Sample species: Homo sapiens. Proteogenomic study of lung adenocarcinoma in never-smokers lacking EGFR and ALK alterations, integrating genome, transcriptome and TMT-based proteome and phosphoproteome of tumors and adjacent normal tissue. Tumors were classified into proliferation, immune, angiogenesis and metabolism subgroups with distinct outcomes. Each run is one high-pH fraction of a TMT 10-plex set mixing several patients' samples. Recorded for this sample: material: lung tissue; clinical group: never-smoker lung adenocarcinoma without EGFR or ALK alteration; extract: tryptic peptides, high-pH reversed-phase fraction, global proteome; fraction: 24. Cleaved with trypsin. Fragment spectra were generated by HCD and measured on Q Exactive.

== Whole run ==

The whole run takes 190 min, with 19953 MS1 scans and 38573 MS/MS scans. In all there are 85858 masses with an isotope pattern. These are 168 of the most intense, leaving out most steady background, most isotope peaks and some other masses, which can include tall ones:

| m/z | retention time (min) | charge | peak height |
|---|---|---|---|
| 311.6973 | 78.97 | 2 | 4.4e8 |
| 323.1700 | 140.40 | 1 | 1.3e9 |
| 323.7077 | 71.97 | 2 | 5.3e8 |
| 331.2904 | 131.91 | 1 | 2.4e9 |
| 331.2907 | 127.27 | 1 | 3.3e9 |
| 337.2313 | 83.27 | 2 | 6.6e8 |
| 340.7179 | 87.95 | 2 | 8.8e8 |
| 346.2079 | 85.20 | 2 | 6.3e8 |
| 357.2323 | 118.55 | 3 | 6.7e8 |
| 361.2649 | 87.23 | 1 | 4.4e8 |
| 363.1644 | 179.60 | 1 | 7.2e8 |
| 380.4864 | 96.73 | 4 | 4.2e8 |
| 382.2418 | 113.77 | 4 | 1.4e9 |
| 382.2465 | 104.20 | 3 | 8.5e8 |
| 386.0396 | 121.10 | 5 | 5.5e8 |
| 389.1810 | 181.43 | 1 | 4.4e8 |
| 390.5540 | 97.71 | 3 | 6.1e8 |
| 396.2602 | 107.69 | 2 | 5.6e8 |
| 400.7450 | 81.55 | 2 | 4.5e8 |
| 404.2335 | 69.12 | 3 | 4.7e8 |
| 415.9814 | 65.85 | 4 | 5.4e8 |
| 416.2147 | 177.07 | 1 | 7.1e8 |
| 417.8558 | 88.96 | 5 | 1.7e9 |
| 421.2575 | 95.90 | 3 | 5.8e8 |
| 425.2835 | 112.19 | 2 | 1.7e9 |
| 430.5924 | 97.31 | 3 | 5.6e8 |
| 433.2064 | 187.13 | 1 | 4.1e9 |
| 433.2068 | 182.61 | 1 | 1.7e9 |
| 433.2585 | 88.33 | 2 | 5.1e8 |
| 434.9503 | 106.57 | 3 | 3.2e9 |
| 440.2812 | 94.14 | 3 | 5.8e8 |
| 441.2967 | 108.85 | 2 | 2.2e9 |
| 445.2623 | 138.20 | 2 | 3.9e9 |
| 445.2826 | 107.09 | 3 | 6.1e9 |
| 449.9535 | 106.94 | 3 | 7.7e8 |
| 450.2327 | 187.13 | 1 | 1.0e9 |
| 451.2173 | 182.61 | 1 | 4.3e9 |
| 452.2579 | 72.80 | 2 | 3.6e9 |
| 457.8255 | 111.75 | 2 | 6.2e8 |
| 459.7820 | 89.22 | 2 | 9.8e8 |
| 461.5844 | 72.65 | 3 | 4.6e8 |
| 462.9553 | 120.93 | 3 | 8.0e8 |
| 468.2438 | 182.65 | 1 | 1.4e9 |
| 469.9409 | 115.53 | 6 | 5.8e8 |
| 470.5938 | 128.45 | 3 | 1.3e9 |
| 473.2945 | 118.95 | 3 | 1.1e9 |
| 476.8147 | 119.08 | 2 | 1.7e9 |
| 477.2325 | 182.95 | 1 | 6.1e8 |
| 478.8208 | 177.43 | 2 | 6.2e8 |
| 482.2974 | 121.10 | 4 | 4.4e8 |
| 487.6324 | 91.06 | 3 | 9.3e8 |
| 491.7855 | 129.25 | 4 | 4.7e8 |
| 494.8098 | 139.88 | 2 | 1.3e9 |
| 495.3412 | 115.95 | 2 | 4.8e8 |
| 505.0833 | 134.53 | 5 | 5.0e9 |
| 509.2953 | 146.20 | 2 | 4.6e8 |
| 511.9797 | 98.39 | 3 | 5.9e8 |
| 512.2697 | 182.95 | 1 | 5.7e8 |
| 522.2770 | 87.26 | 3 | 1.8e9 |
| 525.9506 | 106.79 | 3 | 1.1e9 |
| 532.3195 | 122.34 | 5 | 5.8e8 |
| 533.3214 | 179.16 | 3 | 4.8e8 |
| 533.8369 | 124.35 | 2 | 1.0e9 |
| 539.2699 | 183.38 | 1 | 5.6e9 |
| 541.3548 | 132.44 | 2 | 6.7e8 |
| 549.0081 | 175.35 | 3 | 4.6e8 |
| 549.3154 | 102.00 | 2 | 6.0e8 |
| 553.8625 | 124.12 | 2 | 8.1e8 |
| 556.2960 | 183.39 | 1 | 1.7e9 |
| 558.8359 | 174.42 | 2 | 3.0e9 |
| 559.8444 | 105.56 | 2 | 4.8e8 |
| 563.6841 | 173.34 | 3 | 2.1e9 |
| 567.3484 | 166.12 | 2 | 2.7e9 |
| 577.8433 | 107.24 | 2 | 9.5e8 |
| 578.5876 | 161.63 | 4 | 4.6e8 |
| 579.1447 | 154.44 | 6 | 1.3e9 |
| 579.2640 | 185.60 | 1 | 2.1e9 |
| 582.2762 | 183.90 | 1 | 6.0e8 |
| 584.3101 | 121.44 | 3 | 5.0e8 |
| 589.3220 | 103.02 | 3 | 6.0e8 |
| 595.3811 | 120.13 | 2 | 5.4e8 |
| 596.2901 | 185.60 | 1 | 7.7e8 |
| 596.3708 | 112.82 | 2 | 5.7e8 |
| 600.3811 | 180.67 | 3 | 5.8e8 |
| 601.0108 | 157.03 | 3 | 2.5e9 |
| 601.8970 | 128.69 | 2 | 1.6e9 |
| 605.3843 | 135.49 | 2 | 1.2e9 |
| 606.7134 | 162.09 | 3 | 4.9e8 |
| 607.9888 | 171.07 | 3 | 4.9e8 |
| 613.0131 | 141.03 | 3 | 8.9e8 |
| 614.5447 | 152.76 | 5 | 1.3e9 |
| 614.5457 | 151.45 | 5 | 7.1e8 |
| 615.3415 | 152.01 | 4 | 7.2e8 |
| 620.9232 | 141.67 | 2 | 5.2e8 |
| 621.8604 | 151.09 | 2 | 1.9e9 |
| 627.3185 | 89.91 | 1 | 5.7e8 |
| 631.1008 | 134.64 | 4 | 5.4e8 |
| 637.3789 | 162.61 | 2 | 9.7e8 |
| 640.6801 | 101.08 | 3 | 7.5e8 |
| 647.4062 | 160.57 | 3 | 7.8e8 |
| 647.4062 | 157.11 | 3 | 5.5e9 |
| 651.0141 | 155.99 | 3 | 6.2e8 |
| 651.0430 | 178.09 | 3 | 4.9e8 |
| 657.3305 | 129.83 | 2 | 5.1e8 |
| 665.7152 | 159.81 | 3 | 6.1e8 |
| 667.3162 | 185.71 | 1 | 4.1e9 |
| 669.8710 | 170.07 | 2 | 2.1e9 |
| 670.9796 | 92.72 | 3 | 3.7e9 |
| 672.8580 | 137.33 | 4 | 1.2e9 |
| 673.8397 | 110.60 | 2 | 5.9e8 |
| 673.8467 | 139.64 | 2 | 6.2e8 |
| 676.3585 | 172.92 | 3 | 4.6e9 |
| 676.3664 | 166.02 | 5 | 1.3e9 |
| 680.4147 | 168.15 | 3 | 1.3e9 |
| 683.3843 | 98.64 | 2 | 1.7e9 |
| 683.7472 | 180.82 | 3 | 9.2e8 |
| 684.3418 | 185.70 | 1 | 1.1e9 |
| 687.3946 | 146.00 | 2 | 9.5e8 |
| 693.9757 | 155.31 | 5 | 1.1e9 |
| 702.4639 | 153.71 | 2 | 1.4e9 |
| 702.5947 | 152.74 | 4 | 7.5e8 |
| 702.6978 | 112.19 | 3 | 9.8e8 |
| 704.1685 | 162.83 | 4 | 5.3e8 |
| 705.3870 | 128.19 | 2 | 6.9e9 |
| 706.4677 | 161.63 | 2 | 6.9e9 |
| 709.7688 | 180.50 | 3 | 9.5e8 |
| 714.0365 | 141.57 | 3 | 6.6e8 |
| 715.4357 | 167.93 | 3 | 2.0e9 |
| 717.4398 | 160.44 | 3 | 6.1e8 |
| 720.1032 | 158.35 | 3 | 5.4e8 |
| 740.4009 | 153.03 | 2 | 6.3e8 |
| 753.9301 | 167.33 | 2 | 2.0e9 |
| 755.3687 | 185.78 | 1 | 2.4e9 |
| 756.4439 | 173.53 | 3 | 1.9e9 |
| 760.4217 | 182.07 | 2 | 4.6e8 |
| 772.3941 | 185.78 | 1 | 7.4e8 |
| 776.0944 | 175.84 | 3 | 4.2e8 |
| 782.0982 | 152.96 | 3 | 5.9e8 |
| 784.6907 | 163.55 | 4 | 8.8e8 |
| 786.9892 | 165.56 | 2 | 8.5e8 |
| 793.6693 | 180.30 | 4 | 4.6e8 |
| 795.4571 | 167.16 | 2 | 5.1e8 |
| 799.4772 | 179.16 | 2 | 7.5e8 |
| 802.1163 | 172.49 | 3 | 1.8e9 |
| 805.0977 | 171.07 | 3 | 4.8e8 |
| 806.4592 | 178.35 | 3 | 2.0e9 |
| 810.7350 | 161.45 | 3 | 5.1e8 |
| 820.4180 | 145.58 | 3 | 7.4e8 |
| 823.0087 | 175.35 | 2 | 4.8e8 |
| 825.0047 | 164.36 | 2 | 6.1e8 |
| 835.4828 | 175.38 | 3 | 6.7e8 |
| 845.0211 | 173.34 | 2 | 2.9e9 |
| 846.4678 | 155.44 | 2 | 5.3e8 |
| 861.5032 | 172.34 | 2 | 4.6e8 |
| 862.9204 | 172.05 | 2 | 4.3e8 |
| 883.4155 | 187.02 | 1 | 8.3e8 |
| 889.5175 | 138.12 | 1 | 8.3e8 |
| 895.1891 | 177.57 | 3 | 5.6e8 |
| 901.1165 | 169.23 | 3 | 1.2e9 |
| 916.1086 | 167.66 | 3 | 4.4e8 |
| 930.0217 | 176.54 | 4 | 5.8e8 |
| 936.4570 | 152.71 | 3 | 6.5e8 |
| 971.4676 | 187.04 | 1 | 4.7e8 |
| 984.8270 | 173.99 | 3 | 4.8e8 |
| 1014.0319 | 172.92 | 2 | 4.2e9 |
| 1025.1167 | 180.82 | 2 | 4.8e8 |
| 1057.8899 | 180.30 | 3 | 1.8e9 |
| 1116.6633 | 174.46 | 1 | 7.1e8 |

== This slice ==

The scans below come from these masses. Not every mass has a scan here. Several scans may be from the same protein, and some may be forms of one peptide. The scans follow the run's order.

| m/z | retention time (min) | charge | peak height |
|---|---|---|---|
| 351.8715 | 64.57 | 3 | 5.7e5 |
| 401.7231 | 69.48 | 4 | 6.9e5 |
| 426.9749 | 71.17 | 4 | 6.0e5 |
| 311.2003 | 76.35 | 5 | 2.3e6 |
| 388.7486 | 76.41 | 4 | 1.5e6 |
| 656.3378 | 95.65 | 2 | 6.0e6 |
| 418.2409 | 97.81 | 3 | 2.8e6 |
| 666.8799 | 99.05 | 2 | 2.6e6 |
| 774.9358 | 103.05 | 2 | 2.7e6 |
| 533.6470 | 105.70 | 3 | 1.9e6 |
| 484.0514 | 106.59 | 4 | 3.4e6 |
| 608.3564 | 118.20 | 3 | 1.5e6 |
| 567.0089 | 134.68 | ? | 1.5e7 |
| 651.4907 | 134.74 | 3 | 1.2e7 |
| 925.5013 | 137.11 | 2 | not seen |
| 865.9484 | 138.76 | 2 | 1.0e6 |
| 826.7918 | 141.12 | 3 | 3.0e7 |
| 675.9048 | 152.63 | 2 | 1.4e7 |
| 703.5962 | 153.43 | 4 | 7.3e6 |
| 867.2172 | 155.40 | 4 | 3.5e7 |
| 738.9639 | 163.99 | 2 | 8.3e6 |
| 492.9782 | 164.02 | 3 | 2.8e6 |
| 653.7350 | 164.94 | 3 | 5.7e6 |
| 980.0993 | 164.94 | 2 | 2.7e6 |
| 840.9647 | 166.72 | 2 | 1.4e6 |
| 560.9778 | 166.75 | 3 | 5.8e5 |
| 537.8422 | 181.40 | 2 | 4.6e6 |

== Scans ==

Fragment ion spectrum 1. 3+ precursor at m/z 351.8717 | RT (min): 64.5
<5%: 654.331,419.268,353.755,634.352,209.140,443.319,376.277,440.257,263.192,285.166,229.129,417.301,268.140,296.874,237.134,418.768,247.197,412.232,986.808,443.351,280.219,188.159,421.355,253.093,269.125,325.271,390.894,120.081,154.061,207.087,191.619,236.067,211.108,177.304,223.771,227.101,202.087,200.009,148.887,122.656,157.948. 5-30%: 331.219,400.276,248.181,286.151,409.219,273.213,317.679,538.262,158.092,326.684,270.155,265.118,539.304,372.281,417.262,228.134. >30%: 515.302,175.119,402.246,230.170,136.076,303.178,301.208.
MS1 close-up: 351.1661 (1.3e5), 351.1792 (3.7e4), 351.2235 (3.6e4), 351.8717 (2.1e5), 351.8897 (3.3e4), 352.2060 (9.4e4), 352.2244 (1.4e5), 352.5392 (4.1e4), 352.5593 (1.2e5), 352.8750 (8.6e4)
Putative IDs:
  [+229.1629]-AVDHVQR	99%
Source protein: Tetraspanin-7 (TSPAN7, P41732)
What each peak is:
158.09  y1-NH3
175.12  y1
209.14  internal HV-CO
228.13  internal VQ
230.17  intact tag
237.13  internal HV
253.09  internal DH
270.16  y4++
273.21  a1
285.17  y2-H2O
286.15  y2-NH3
301.21  b1
303.18  y2
317.68  b4-H2O++
326.68  b4++
372.28  a2
400.28  b2
402.25  y3
515.30  b3
539.30  y4
634.35  b4-H2O
654.33  y5

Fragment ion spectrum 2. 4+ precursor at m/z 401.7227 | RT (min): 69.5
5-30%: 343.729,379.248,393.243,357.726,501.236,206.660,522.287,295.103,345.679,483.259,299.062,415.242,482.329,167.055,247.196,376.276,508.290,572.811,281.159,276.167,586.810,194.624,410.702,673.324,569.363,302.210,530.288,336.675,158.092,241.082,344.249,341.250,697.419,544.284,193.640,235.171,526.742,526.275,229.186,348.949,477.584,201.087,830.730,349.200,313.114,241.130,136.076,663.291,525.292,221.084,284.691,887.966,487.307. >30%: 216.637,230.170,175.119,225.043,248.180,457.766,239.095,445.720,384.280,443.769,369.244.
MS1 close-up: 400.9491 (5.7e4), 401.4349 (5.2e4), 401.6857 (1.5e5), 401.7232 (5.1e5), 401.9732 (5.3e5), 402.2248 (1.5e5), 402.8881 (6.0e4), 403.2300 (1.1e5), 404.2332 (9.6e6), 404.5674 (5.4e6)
Putative IDs:
  [+229.1629]-RLSQAEEETRR	99%
Source protein: Protein HEXIM2 (HEXIM2, Q96MH2)
What each peak is:
158.09  y1-NH3
175.12  y1
193.64  b1++
201.09  internal AE
216.64  y3++
230.17  intact tag
281.16  y4++
284.69  b3-H2O++
336.68  y5-H2O++
345.68  y5++
357.73  b4++
393.24  b5++
415.24  y3-NH3
445.72  y7++
457.77  b6++
482.33  b2-NH3
501.24  y8-NH3++
522.29  b7++
544.28  y4-NH3
569.36  b3-NH3
586.81  b8++
673.32  y5-NH3
697.42  b4-NH3

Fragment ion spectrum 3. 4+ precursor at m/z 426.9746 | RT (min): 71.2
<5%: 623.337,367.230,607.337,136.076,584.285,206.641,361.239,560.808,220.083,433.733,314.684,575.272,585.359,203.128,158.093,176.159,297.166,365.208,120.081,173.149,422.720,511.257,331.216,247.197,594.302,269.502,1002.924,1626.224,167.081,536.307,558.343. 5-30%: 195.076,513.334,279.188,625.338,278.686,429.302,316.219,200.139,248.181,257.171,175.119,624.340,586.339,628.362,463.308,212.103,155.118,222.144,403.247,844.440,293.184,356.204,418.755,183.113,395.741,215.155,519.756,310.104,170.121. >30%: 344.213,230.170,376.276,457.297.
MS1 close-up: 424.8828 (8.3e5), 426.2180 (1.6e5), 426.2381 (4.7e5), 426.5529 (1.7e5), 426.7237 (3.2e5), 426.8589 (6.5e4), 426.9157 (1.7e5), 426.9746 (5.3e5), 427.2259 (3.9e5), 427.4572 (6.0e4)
Putative IDs:
  [+229.1629]-NIEQM[+15.9949]DTDHK[+229.1629]	90%
Source protein: Thyroid receptor-interacting protein 11 (TRIP11, Q15643)
What each peak is:
230.17  intact tag
257.17  y2++
314.68  y3++
316.22  a1
344.21  b1
356.20  y4-H2O++
365.21  y4++
376.28  y1
422.72  y5++
429.30  a2
457.30  b2
513.33  y2
558.34  a3
586.34  b3
628.36  y3
844.44  y5

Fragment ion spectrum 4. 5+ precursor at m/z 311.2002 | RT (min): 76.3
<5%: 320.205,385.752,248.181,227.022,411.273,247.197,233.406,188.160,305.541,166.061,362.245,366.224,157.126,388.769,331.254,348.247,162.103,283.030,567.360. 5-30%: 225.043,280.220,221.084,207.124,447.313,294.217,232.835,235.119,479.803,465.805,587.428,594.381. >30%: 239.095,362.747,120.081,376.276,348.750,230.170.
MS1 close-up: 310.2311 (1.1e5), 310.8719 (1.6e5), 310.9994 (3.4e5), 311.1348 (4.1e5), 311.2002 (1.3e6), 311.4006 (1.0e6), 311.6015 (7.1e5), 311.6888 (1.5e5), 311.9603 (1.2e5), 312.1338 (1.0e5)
Putative IDs:
  [+229.1629]-K[+229.1629]HPHFAK[+229.1629]	99%
Source protein: Hexokinase-2 (HK2, P52789)
What each peak is:
120.08  immonium F
230.17  intact tag
294.22  b1++
320.21  b4+++
362.75  b2++
366.22  y4++
376.28  y1
411.27  b3++
447.31  y2
479.80  b4++
587.43  b1
594.38  y3

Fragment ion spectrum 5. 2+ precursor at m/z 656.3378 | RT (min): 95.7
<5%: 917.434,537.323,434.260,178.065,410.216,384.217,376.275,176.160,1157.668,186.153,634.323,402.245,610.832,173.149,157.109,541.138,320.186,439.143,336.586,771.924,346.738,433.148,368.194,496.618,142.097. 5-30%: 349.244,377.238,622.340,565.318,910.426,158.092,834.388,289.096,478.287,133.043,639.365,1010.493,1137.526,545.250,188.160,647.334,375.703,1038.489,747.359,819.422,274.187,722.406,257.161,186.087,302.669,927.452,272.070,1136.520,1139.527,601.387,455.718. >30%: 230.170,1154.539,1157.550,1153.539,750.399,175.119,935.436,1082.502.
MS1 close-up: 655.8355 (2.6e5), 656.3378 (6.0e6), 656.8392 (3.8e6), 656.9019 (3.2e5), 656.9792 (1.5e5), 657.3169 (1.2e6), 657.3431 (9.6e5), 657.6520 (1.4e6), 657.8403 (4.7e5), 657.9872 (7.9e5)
Putative IDs:
  [+229.1629]-FTSGQC[+57.0215]QVR	99%
Source protein: 1-acyl-sn-glycerol-3-phosphate acyltransferase alpha (AGPAT1, Q99943)
What each peak is:
133.04  immonium C(cam)
157.11  y1-H2O
158.09  y1-NH3
175.12  y1
186.09  internal GQ
230.17  intact tag
257.16  y2-NH3
274.19  y2
289.10  internal QC[+57.0215]
349.24  a1
377.24  b1
402.25  y3
433.15  internal SGQC[+57.0215]
478.29  b2
537.32  a3
545.25  y4-NH3
565.32  b3
622.34  b4
647.33  p-H2O++
722.41  a5
747.36  y6
750.40  b5
834.39  y7
910.43  b6
917.43  y8-H2O
935.44  y8
1010.49  a7
1038.49  b7

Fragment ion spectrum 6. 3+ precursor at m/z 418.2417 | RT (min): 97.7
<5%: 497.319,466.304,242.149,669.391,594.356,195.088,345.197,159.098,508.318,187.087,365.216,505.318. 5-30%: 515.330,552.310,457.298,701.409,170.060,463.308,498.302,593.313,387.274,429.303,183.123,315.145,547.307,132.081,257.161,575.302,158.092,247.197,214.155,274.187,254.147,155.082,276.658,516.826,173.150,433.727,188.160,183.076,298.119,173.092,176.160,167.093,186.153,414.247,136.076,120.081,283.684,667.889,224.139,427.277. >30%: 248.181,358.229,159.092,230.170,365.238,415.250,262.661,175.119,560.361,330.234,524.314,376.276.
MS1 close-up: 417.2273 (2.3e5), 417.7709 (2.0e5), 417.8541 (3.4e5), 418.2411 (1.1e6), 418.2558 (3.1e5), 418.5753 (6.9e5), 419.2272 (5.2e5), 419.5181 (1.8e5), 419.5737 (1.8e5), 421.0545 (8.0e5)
Putative IDs:
  [+229.1629]-QGHWQIVR	99%
Source protein: Protein TANC1 (TANC1, Q9C0D5)
What each peak is:
158.09  y1-NH3
159.09  immonium W
167.09  internal GH-CO
175.12  y1
195.09  internal GH
214.16  internal QI-CO
230.17  intact tag
242.15  internal QI
257.16  y2-NH3
274.19  y2
276.66  b3++
315.15  internal WQ
330.23  a1
358.23  b1
387.27  y3
415.25  b2
433.73  b5++
497.32  y4-H2O
498.30  y4-NH3
515.33  y4
524.31  a3
552.31  b3
701.41  y5

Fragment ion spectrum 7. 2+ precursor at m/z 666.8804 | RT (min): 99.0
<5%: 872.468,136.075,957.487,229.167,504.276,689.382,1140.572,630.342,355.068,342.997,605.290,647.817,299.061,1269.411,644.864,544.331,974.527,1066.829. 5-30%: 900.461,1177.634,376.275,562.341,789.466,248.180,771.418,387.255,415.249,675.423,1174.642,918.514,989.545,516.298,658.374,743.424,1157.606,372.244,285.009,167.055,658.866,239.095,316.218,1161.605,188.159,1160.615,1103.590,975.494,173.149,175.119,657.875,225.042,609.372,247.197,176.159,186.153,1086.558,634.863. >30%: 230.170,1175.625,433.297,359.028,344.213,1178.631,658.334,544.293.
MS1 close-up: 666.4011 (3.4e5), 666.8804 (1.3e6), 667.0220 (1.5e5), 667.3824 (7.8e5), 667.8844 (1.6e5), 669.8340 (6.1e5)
Putative IDs:
  [+229.1629]-NAENLEGK[+229.1629]	99%
Source protein: Thyroid receptor-interacting protein 11 (TRIP11, Q15643)
What each peak is:
230.17  intact tag
316.22  a1
344.21  b1
376.28  y1
387.26  a2
415.25  b2
433.30  y2
516.30  a3
544.29  b3
544.33  y3-H2O
562.34  y3
630.34  a4
657.88  p-H2O++
658.33  b4
675.42  y4
743.42  a5
771.42  b5
789.47  y5
872.47  a6
900.46  b6
918.51  y6
957.49  b7
989.55  y7

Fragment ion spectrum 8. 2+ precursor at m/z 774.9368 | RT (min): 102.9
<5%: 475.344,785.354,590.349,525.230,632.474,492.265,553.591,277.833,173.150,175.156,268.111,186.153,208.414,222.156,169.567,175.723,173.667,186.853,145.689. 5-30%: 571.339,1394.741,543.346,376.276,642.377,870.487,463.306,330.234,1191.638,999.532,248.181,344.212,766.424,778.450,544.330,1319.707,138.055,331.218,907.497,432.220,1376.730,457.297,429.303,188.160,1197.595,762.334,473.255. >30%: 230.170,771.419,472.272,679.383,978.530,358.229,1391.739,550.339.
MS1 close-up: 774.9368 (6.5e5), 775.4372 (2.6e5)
Putative IDs:
  [+229.1629]-QNVAEVESSK[+229.1629]	99%
Source protein: Serum response factor-binding protein 1 (SRFBP1, Q8NEF9)
What each peak is:
230.17  intact tag
330.23  a1
358.23  b1
376.28  y1
463.31  y2
472.27  b2
543.35  a3
550.34  y3
571.34  b3
642.38  b4
679.38  y4
766.42  p-NH3++
771.42  b5
778.45  y5
870.49  b6
907.50  y6
978.53  y7
999.53  b7
1191.64  y9

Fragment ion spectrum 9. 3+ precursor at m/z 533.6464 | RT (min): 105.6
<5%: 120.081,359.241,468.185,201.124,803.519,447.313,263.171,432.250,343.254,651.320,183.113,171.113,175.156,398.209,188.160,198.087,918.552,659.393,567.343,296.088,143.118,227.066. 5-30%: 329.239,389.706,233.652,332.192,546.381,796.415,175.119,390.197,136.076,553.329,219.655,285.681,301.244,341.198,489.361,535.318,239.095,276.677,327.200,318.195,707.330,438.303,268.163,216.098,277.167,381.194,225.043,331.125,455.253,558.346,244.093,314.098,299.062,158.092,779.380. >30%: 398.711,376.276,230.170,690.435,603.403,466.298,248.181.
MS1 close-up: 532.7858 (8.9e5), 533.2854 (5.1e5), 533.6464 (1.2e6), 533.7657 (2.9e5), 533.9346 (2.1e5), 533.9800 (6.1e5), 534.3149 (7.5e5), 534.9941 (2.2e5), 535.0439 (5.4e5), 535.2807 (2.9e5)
Putative IDs:
  [+229.1629]-VHSQDLSGGLK[+229.1629]	99%
Source protein: Ras and Rab interactor 2 (RIN2, Q8WYP3)
What each peak is:
143.12  internal GL-CO
171.11  internal GL
183.11  internal LS-H2O
198.09  internal SQ-H2O
201.12  internal LS
216.10  internal SQ
230.17  intact tag
233.65  b2++
244.09  internal QD
268.16  b3-H2O++
277.17  b3++
301.24  a1
329.24  b1
331.13  internal SQD
332.19  b4-H2O++
341.20  b4++
376.28  y1
389.71  b5-H2O++
390.20  b5-NH3++
398.71  b5++
438.30  a2
455.25  b6++
466.30  b2
468.19  internal HSQD
489.36  y2
535.32  b3-H2O
546.38  y3
553.33  b3
603.40  y4
690.44  y5
796.42  b5
803.52  y6
918.55  y7

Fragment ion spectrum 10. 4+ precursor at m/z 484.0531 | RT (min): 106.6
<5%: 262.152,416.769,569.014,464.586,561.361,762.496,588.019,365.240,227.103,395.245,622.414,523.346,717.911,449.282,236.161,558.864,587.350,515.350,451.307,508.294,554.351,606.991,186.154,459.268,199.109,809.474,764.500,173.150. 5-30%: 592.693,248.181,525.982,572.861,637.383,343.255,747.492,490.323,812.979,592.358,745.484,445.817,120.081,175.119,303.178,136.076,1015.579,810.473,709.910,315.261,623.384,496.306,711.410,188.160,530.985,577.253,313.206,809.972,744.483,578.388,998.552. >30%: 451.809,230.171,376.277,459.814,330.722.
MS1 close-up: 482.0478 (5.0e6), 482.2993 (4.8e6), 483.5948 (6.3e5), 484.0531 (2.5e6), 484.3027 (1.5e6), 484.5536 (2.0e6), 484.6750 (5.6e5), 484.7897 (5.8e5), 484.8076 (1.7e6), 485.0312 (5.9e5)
Putative IDs:
  [+229.1629]-IFAK[+229.1629]PEEQRK[+229.1629]	99%
Source protein: Nucleolar GTP-binding protein 2 (GNL2, Q13823)
What each peak is:
120.08  immonium F
230.17  intact tag
315.26  a1
330.72  y3++
343.26  b1
376.28  y1
395.25  y4++
459.81  b4++
490.32  b2
508.29  y6++
515.35  y2-NH3
530.99  y9+++
561.36  b3
572.86  b6++
637.38  b7++
998.55  y6-NH3
1015.58  y6

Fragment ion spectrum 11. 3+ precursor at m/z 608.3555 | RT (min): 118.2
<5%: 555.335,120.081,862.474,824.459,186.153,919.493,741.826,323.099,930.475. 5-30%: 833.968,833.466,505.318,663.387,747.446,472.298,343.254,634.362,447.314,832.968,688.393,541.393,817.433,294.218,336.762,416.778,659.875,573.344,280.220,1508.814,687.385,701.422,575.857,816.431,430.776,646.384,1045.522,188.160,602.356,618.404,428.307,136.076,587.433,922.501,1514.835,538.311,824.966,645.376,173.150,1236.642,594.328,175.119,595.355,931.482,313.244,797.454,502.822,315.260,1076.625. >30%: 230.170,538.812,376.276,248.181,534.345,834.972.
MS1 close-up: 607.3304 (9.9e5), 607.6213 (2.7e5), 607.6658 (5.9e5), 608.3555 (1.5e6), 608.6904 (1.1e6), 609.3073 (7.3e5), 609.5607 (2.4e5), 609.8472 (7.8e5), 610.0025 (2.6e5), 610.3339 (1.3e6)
Putative IDs:
  [+229.1629]-K[+229.1629]LC[+57.0215]TDLEEK[+229.1629]	99%
Source protein: Thyroid receptor-interacting protein 11 (TRIP11, Q15643)
What each peak is:
230.17  intact tag
294.22  b1++
376.28  y1
430.78  b3++
472.30  b4-H2O++
505.32  y2
538.81  b5++
587.43  b1
595.36  b6++
602.36  p-H2O+++
634.36  y3
659.88  b7++
747.45  y4
862.47  y5
1076.63  b5
1236.64  y8
Likely interfering peptide: [+229.1629]-IETNENNLESAK[+229.1629]/3 at m/z 607.33, with y2 447.31, y3 534.35, b3 573.34, y4 663.39, b4 687.39, b5 816.43, b6 930.48

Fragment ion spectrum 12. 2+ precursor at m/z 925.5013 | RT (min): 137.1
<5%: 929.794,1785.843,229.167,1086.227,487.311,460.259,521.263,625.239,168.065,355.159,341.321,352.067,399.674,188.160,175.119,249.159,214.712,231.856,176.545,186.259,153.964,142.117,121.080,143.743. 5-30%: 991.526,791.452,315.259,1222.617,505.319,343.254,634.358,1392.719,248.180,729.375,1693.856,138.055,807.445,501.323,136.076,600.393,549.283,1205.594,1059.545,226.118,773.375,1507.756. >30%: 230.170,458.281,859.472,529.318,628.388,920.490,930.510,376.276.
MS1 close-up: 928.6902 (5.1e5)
Putative IDs:
  [+229.1629]-IDAVYEAPQEEK[+229.1629]	99%
Source protein: 72 kDa type IV collagenase (MMP2, P08253)
What each peak is:
136.08  immonium Y
226.12  internal PQ
230.17  intact tag
315.26  a1
343.25  b1
355.16  internal PQE
376.28  y1
458.28  b2
487.31  y2-H2O
501.32  a3
505.32  y2
529.32  b3
600.39  a4
628.39  b4
634.36  y3
791.45  b5
859.47  y5
920.49  b6
930.51  y6
991.53  b7
1059.55  y7
1205.59  y8-NH3
1222.62  y8
1392.72  y10
1507.76  y11

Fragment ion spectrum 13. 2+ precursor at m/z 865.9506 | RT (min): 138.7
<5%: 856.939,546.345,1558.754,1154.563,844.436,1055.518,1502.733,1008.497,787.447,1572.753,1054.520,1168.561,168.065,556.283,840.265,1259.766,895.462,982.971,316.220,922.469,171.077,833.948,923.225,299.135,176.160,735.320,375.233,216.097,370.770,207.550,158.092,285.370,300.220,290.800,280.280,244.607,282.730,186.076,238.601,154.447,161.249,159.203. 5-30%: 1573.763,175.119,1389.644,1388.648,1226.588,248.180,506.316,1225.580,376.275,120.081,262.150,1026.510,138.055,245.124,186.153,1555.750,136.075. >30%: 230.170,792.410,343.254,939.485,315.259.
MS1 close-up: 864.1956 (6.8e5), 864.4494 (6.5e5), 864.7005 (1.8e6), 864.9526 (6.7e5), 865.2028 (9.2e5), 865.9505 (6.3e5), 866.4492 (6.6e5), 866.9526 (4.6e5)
Putative IDs:
  [+229.1629]-LYGNDFSQTTISR	99%
Source protein: POU domain, class 2, transcription factor 1 (POU2F1, P14859) (or a close relative)
What each peak is:
120.08  immonium F
136.08  immonium Y
158.09  y1-NH3
175.12  y1
216.10  internal SQ
230.17  intact tag
245.12  y2-NH3
262.15  y2
315.26  a1
343.25  b1
375.23  y3
506.32  b2
792.41  b5
856.94  p-H2O++
939.49  b6
1008.50  b7-H2O
1026.51  b7
1054.52  y9
1055.52  y9 M+1
1154.56  b8
1168.56  y10
1225.58  y11
1226.59  y11 M+1
1388.65  y12
1389.64  y12 M+1

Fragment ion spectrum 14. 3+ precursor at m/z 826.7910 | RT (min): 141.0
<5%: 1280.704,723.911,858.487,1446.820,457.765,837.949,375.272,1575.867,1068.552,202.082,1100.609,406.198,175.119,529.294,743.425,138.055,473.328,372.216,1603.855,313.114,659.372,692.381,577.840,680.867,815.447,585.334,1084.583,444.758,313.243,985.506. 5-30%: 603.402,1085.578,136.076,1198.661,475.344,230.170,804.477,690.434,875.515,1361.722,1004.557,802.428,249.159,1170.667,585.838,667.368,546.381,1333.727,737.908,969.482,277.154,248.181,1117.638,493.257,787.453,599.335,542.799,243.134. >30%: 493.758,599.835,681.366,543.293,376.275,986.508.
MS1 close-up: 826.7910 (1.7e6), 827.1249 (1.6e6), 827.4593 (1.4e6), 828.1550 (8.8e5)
Putative IDs:
  [+229.1629]-ERVEAGDVIYIEANSGAVK[+229.1629]	95%
Source protein: RuvB-like 1 (RUVBL1, Q9Y265)
What each peak is:
136.08  immonium Y
202.08  internal NS
230.17  intact tag
243.13  internal IE
249.16  internal IY-CO
277.15  internal IY
372.22  b4++
376.28  y1
406.20  internal YIE
475.34  y2
493.76  b7++
543.29  b8++
546.38  y3
599.84  b9++
603.40  y4
681.37  b10++
690.43  y5
737.91  b11++
743.43  b4
787.45  y6-NH3
802.43  b12++
804.48  y6
837.95  b13++
858.49  y7-NH3
875.52  y7
969.48  b7-NH3
986.51  b7
1004.56  y8
1068.55  b8-NH3
1085.58  b8
1100.61  y9-NH3
1117.64  y9
1170.67  a9
1198.66  b9
1280.70  y10
1333.73  a10
1361.72  b10
1603.86  b12

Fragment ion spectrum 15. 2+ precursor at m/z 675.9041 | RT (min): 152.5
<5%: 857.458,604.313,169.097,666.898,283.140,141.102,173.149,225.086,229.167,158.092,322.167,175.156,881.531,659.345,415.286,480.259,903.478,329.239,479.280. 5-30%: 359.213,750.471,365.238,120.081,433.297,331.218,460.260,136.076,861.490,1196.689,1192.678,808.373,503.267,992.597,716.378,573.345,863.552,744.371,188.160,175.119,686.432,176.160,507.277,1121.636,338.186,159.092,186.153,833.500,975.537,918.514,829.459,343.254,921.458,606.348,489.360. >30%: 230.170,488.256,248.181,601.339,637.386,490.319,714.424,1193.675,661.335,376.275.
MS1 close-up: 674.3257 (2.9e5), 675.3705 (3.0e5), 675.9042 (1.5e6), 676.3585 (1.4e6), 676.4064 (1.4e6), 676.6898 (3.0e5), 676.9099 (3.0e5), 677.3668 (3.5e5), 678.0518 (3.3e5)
Putative IDs:
  [+229.1629]-EELLFGGK[+229.1629]	99%
Source protein: Hexokinase-2 (HK2, P52789)
What each peak is:
120.08  immonium F
230.17  intact tag
331.22  a1
359.21  b1
376.28  y1
415.29  y2-H2O
433.30  y2
460.26  a2
488.26  b2
490.32  y3
573.35  a3
601.34  b3
637.39  y4
666.90  p-H2O++
686.43  a4
714.42  b4
750.47  y5
833.50  a5
861.49  b5
863.55  y6
918.51  b6
975.54  b7
992.60  y7

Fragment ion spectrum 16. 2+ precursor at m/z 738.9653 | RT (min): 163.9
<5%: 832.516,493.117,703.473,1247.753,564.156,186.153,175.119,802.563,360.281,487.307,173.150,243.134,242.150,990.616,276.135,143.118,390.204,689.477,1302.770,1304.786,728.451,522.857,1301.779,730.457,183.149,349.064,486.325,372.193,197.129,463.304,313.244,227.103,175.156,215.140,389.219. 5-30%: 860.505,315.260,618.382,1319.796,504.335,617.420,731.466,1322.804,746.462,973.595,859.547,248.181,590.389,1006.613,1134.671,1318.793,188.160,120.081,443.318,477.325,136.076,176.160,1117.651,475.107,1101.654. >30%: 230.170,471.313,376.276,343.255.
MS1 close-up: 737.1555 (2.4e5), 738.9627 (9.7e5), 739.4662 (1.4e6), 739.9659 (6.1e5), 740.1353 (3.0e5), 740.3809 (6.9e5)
Putative IDs:
  [+229.1629]-LQFLELQK[+229.1629]	99%
Source protein: RAD50-interacting protein 1 (RINT1, Q6NUQ1)
What each peak is:
120.08  immonium F
215.14  internal LE-CO
230.17  intact tag
242.15  internal LQ
243.13  internal LE
276.14  internal QF
315.26  a1
343.26  b1
372.19  internal FLE-H2O
376.28  y1
389.22  internal QFL
390.20  internal FLE
443.32  a2
471.31  b2
486.33  y2-H2O
487.31  y2-NH3
504.34  y2
590.39  a3
617.42  y3
618.38  b3
703.47  a4
728.45  y4-H2O
730.46  p-NH3++
731.47  b4
746.46  y4
832.52  a5
859.55  y5
860.51  b5
973.60  b6
1006.61  y6
1101.65  b7
1117.65  y7-NH3
1134.67  y7

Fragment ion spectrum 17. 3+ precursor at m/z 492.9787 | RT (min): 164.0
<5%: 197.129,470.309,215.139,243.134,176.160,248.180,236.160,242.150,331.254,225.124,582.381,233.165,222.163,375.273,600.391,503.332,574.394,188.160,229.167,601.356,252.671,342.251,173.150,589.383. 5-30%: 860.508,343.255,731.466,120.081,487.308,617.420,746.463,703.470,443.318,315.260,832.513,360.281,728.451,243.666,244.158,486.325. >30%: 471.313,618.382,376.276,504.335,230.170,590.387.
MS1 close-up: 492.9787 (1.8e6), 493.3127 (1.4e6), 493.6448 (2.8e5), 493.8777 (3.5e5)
The same neutral mass as scan 16, in a different charge state and at about the same time. Shared peaks include that scan's b2, b3, b4, b5, y1, y2, y3 and y4.
Putative IDs:
  [+229.1629]-LQFLELQK[+229.1629]	99%
Source protein: RAD50-interacting protein 1 (RINT1, Q6NUQ1)
What each peak is:
120.08  immonium F
215.14  internal LE-CO
225.12  internal LE-H2O
230.17  intact tag
242.15  internal LQ
243.13  internal LE
244.16  y2-NH3++
252.67  y2++
315.26  a1
343.26  b1
376.28  y1
443.32  a2
471.31  b2
486.33  y2-H2O
487.31  p-NH3+++
504.34  y2
590.39  a3
600.39  y3-NH3
601.36  b3-NH3
617.42  y3
618.38  b3
703.47  a4
728.45  y4-H2O
731.47  b4
746.46  y4
832.51  a5
860.51  b5

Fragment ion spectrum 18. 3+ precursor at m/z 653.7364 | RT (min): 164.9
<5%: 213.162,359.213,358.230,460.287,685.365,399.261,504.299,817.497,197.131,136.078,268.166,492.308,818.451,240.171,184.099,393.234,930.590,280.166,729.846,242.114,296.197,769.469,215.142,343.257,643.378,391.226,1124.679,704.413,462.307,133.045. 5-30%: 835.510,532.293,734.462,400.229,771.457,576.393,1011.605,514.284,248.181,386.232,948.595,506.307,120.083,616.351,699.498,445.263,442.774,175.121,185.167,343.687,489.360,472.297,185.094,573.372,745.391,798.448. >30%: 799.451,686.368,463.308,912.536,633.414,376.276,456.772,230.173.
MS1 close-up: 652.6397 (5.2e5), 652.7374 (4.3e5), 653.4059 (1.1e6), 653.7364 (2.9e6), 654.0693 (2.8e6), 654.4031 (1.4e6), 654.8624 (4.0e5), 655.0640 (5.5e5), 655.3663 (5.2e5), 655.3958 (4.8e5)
Putative IDs:
  [+229.1629]-GASSPGILVLTTGLSK[+229.1629]	99%
Source protein: Rho guanine nucleotide exchange factor 7 (ARHGEF7, Q14155)
What each peak is:
185.09  internal SP
185.17  internal LV-CO
213.16  internal LV
215.14  internal LT
230.17  intact tag
242.11  internal SPG
268.17  internal PGI
358.23  b2
376.28  y1
445.26  b3
463.31  y2
504.30  a4
514.28  b4-H2O
532.29  b4
576.39  y3
633.41  y4
686.37  b6
734.46  y5
771.46  a7
799.45  b7
817.50  y6-H2O
835.51  y6
912.54  b8
930.59  y7-H2O
948.60  y7
1011.61  b9
1124.68  b10

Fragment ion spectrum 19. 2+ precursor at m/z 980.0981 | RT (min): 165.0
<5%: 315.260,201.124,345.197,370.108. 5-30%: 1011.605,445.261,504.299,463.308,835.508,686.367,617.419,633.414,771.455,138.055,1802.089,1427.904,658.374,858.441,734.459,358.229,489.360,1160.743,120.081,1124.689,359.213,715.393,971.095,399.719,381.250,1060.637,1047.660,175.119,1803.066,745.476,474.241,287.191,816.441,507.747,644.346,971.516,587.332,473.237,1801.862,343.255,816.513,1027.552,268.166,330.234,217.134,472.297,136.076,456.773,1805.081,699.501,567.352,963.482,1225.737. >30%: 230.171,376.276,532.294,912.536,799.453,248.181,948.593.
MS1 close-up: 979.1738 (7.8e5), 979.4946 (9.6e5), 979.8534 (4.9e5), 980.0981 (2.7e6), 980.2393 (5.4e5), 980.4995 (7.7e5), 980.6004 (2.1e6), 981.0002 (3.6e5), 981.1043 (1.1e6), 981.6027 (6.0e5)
Same neutral mass as scan 18, at another charge and at about the same time. Shared peaks include that scan's b9, b10, y1, y2, y4, y5, y6 and y7.
Putative IDs:
  [+229.1629]-GASSPGILVLTTGLSK[+229.1629]	99%
Source protein: Rho guanine nucleotide exchange factor 7 (ARHGEF7, Q14155)
What each peak is:
201.12  internal LS
230.17  intact tag
268.17  internal PGI
287.19  b1
330.23  a2
358.23  b2
376.28  y1
381.25  internal PGIL
445.26  b3
463.31  y2
504.30  a4
532.29  b4
633.41  y4
658.37  a6
686.37  b6
734.46  y5
771.46  a7
799.45  b7
835.51  y6
912.54  b8
948.59  y7
971.10  p-H2O++
1011.61  b9
1047.66  y8
1124.69  b10
1160.74  y9
1225.74  b11
1427.90  y12

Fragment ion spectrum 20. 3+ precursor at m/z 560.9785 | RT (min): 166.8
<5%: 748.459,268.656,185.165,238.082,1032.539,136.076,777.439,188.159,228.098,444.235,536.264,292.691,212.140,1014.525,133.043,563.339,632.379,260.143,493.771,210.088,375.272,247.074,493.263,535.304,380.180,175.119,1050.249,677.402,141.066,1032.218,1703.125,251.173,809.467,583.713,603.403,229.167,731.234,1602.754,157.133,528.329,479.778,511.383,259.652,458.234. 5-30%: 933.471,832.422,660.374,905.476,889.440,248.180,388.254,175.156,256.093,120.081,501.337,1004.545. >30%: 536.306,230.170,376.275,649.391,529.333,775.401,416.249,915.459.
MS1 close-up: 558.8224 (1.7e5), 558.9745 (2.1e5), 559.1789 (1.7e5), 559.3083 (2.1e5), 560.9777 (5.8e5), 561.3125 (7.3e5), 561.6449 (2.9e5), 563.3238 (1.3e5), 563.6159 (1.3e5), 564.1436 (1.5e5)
Putative IDs:
  [+229.1629]-WLMDGTVLC[+57.0215]K[+229.1629]	99%
Source protein: Transgelin-3 (TAGLN3, Q9UI15)
What each peak is:
133.04  immonium C(cam)
230.17  intact tag
247.07  internal MD
260.14  y2-NH3++
268.66  y2++
376.28  y1
388.25  a1
416.25  b1
501.34  a2
529.33  b2
536.31  y2
632.38  a3
649.39  y3
660.37  b3
748.46  y4
775.40  b4
832.42  b5
905.48  a6
915.46  b6-H2O
933.47  b6
1004.55  a7
1014.53  b7-H2O
1032.54  b7

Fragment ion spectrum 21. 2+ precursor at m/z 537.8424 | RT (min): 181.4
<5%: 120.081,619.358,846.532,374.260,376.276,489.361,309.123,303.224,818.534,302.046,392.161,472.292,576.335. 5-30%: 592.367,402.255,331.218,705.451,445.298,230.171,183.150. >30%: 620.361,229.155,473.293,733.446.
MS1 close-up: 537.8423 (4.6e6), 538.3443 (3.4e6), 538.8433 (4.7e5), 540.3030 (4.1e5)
Putative IDs:
  [+229.1629]-TAAFLLPI	60%
  [+229.1629]-TAAFLIPL	35%
The sequence fits with Ile and with Leu.
Source protein: ATP-dependent RNA helicase DDX3X (DDX3X, O00571) (or a close relative)
What each peak is (first sequence):
120.08  immonium F
229.16  y2
230.17  intact tag
303.22  a1
331.22  b1
374.26  a2
402.26  b2
445.30  a3
473.29  b3
592.37  a4
620.36  b4
705.45  a5
733.45  b5
818.53  a6
846.53  b6

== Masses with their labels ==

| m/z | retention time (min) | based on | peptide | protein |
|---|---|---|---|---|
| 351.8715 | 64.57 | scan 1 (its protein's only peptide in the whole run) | [+229.1629]-AVDHVQR | TSPAN7 (rests on one peptide) |
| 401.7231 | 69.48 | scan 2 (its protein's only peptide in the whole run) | [+229.1629]-RLSQAEEETRR | HEXIM2 (rests on one peptide) |
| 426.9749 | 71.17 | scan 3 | [+229.1629]-NIEQM[+15.9949]DTDHK[+229.1629] | TRIP11 |
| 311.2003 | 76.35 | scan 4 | [+229.1629]-K[+229.1629]HPHFAK[+229.1629] | HK2 |
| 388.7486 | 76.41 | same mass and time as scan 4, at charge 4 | [+229.1629]-K[+229.1629]HPHFAK[+229.1629] | HK2 |
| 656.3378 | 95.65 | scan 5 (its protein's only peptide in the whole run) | [+229.1629]-FTSGQC[+57.0215]QVR | AGPAT1 (rests on one peptide) |
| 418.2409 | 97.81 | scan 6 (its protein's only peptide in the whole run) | [+229.1629]-QGHWQIVR | TANC1 (rests on one peptide) |
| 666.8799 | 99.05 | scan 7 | [+229.1629]-NAENLEGK[+229.1629] | TRIP11 |
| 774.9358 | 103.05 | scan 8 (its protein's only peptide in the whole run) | [+229.1629]-QNVAEVESSK[+229.1629] | SRFBP1 (rests on one peptide) |
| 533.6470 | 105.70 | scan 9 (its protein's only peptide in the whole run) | [+229.1629]-VHSQDLSGGLK[+229.1629] | RIN2 (rests on one peptide) |
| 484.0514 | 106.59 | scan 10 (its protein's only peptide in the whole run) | [+229.1629]-IFAK[+229.1629]PEEQRK[+229.1629] | GNL2 (rests on one peptide) |
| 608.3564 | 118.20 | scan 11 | [+229.1629]-K[+229.1629]LC[+57.0215]TDLEEK[+229.1629] | TRIP11 |
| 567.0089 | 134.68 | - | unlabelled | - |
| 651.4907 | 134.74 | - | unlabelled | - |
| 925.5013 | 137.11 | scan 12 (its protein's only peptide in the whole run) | [+229.1629]-IDAVYEAPQEEK[+229.1629] | MMP2 (rests on one peptide) |
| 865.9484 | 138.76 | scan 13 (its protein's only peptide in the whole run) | [+229.1629]-LYGNDFSQTTISR | POU2F1 (or a close relative) (rests on one peptide) |
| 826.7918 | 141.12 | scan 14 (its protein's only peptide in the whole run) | [+229.1629]-ERVEAGDVIYIEANSGAVK[+229.1629] | RUVBL1 (rests on one peptide) |
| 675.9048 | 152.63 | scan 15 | [+229.1629]-EELLFGGK[+229.1629] | HK2 |
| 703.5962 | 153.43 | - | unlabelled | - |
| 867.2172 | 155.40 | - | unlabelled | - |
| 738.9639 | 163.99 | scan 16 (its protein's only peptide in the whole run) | [+229.1629]-LQFLELQK[+229.1629] | RINT1 (rests on one peptide) |
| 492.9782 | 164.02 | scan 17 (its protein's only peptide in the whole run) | [+229.1629]-LQFLELQK[+229.1629] | RINT1 (rests on one peptide) |
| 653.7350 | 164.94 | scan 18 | [+229.1629]-GASSPGILVLTTGLSK[+229.1629] | ARHGEF7 |
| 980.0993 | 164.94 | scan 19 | [+229.1629]-GASSPGILVLTTGLSK[+229.1629] | ARHGEF7 |
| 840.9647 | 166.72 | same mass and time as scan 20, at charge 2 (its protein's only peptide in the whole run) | [+229.1629]-WLMDGTVLC[+57.0215]K[+229.1629] | TAGLN3 (rests on one peptide) |
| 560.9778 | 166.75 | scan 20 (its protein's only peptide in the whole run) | [+229.1629]-WLMDGTVLC[+57.0215]K[+229.1629] | TAGLN3 (rests on one peptide) |
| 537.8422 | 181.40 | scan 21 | [+229.1629]-TAAFLLPI (I or L uncertain) | DDX3X (or a close relative) |

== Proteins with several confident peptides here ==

- Scans 3, 7 and 11: 3 peptides of Thyroid receptor-interacting protein 11 (TRIP11, Q15643). These scans cover residues 73-81, 781-790 and 1708-1715 of its 1979 residues.
- Scans 4 and 15: 2 peptides of Hexokinase-2 (HK2, P52789). These scans cover residues 316-323 and 419-425 of its 917 residues.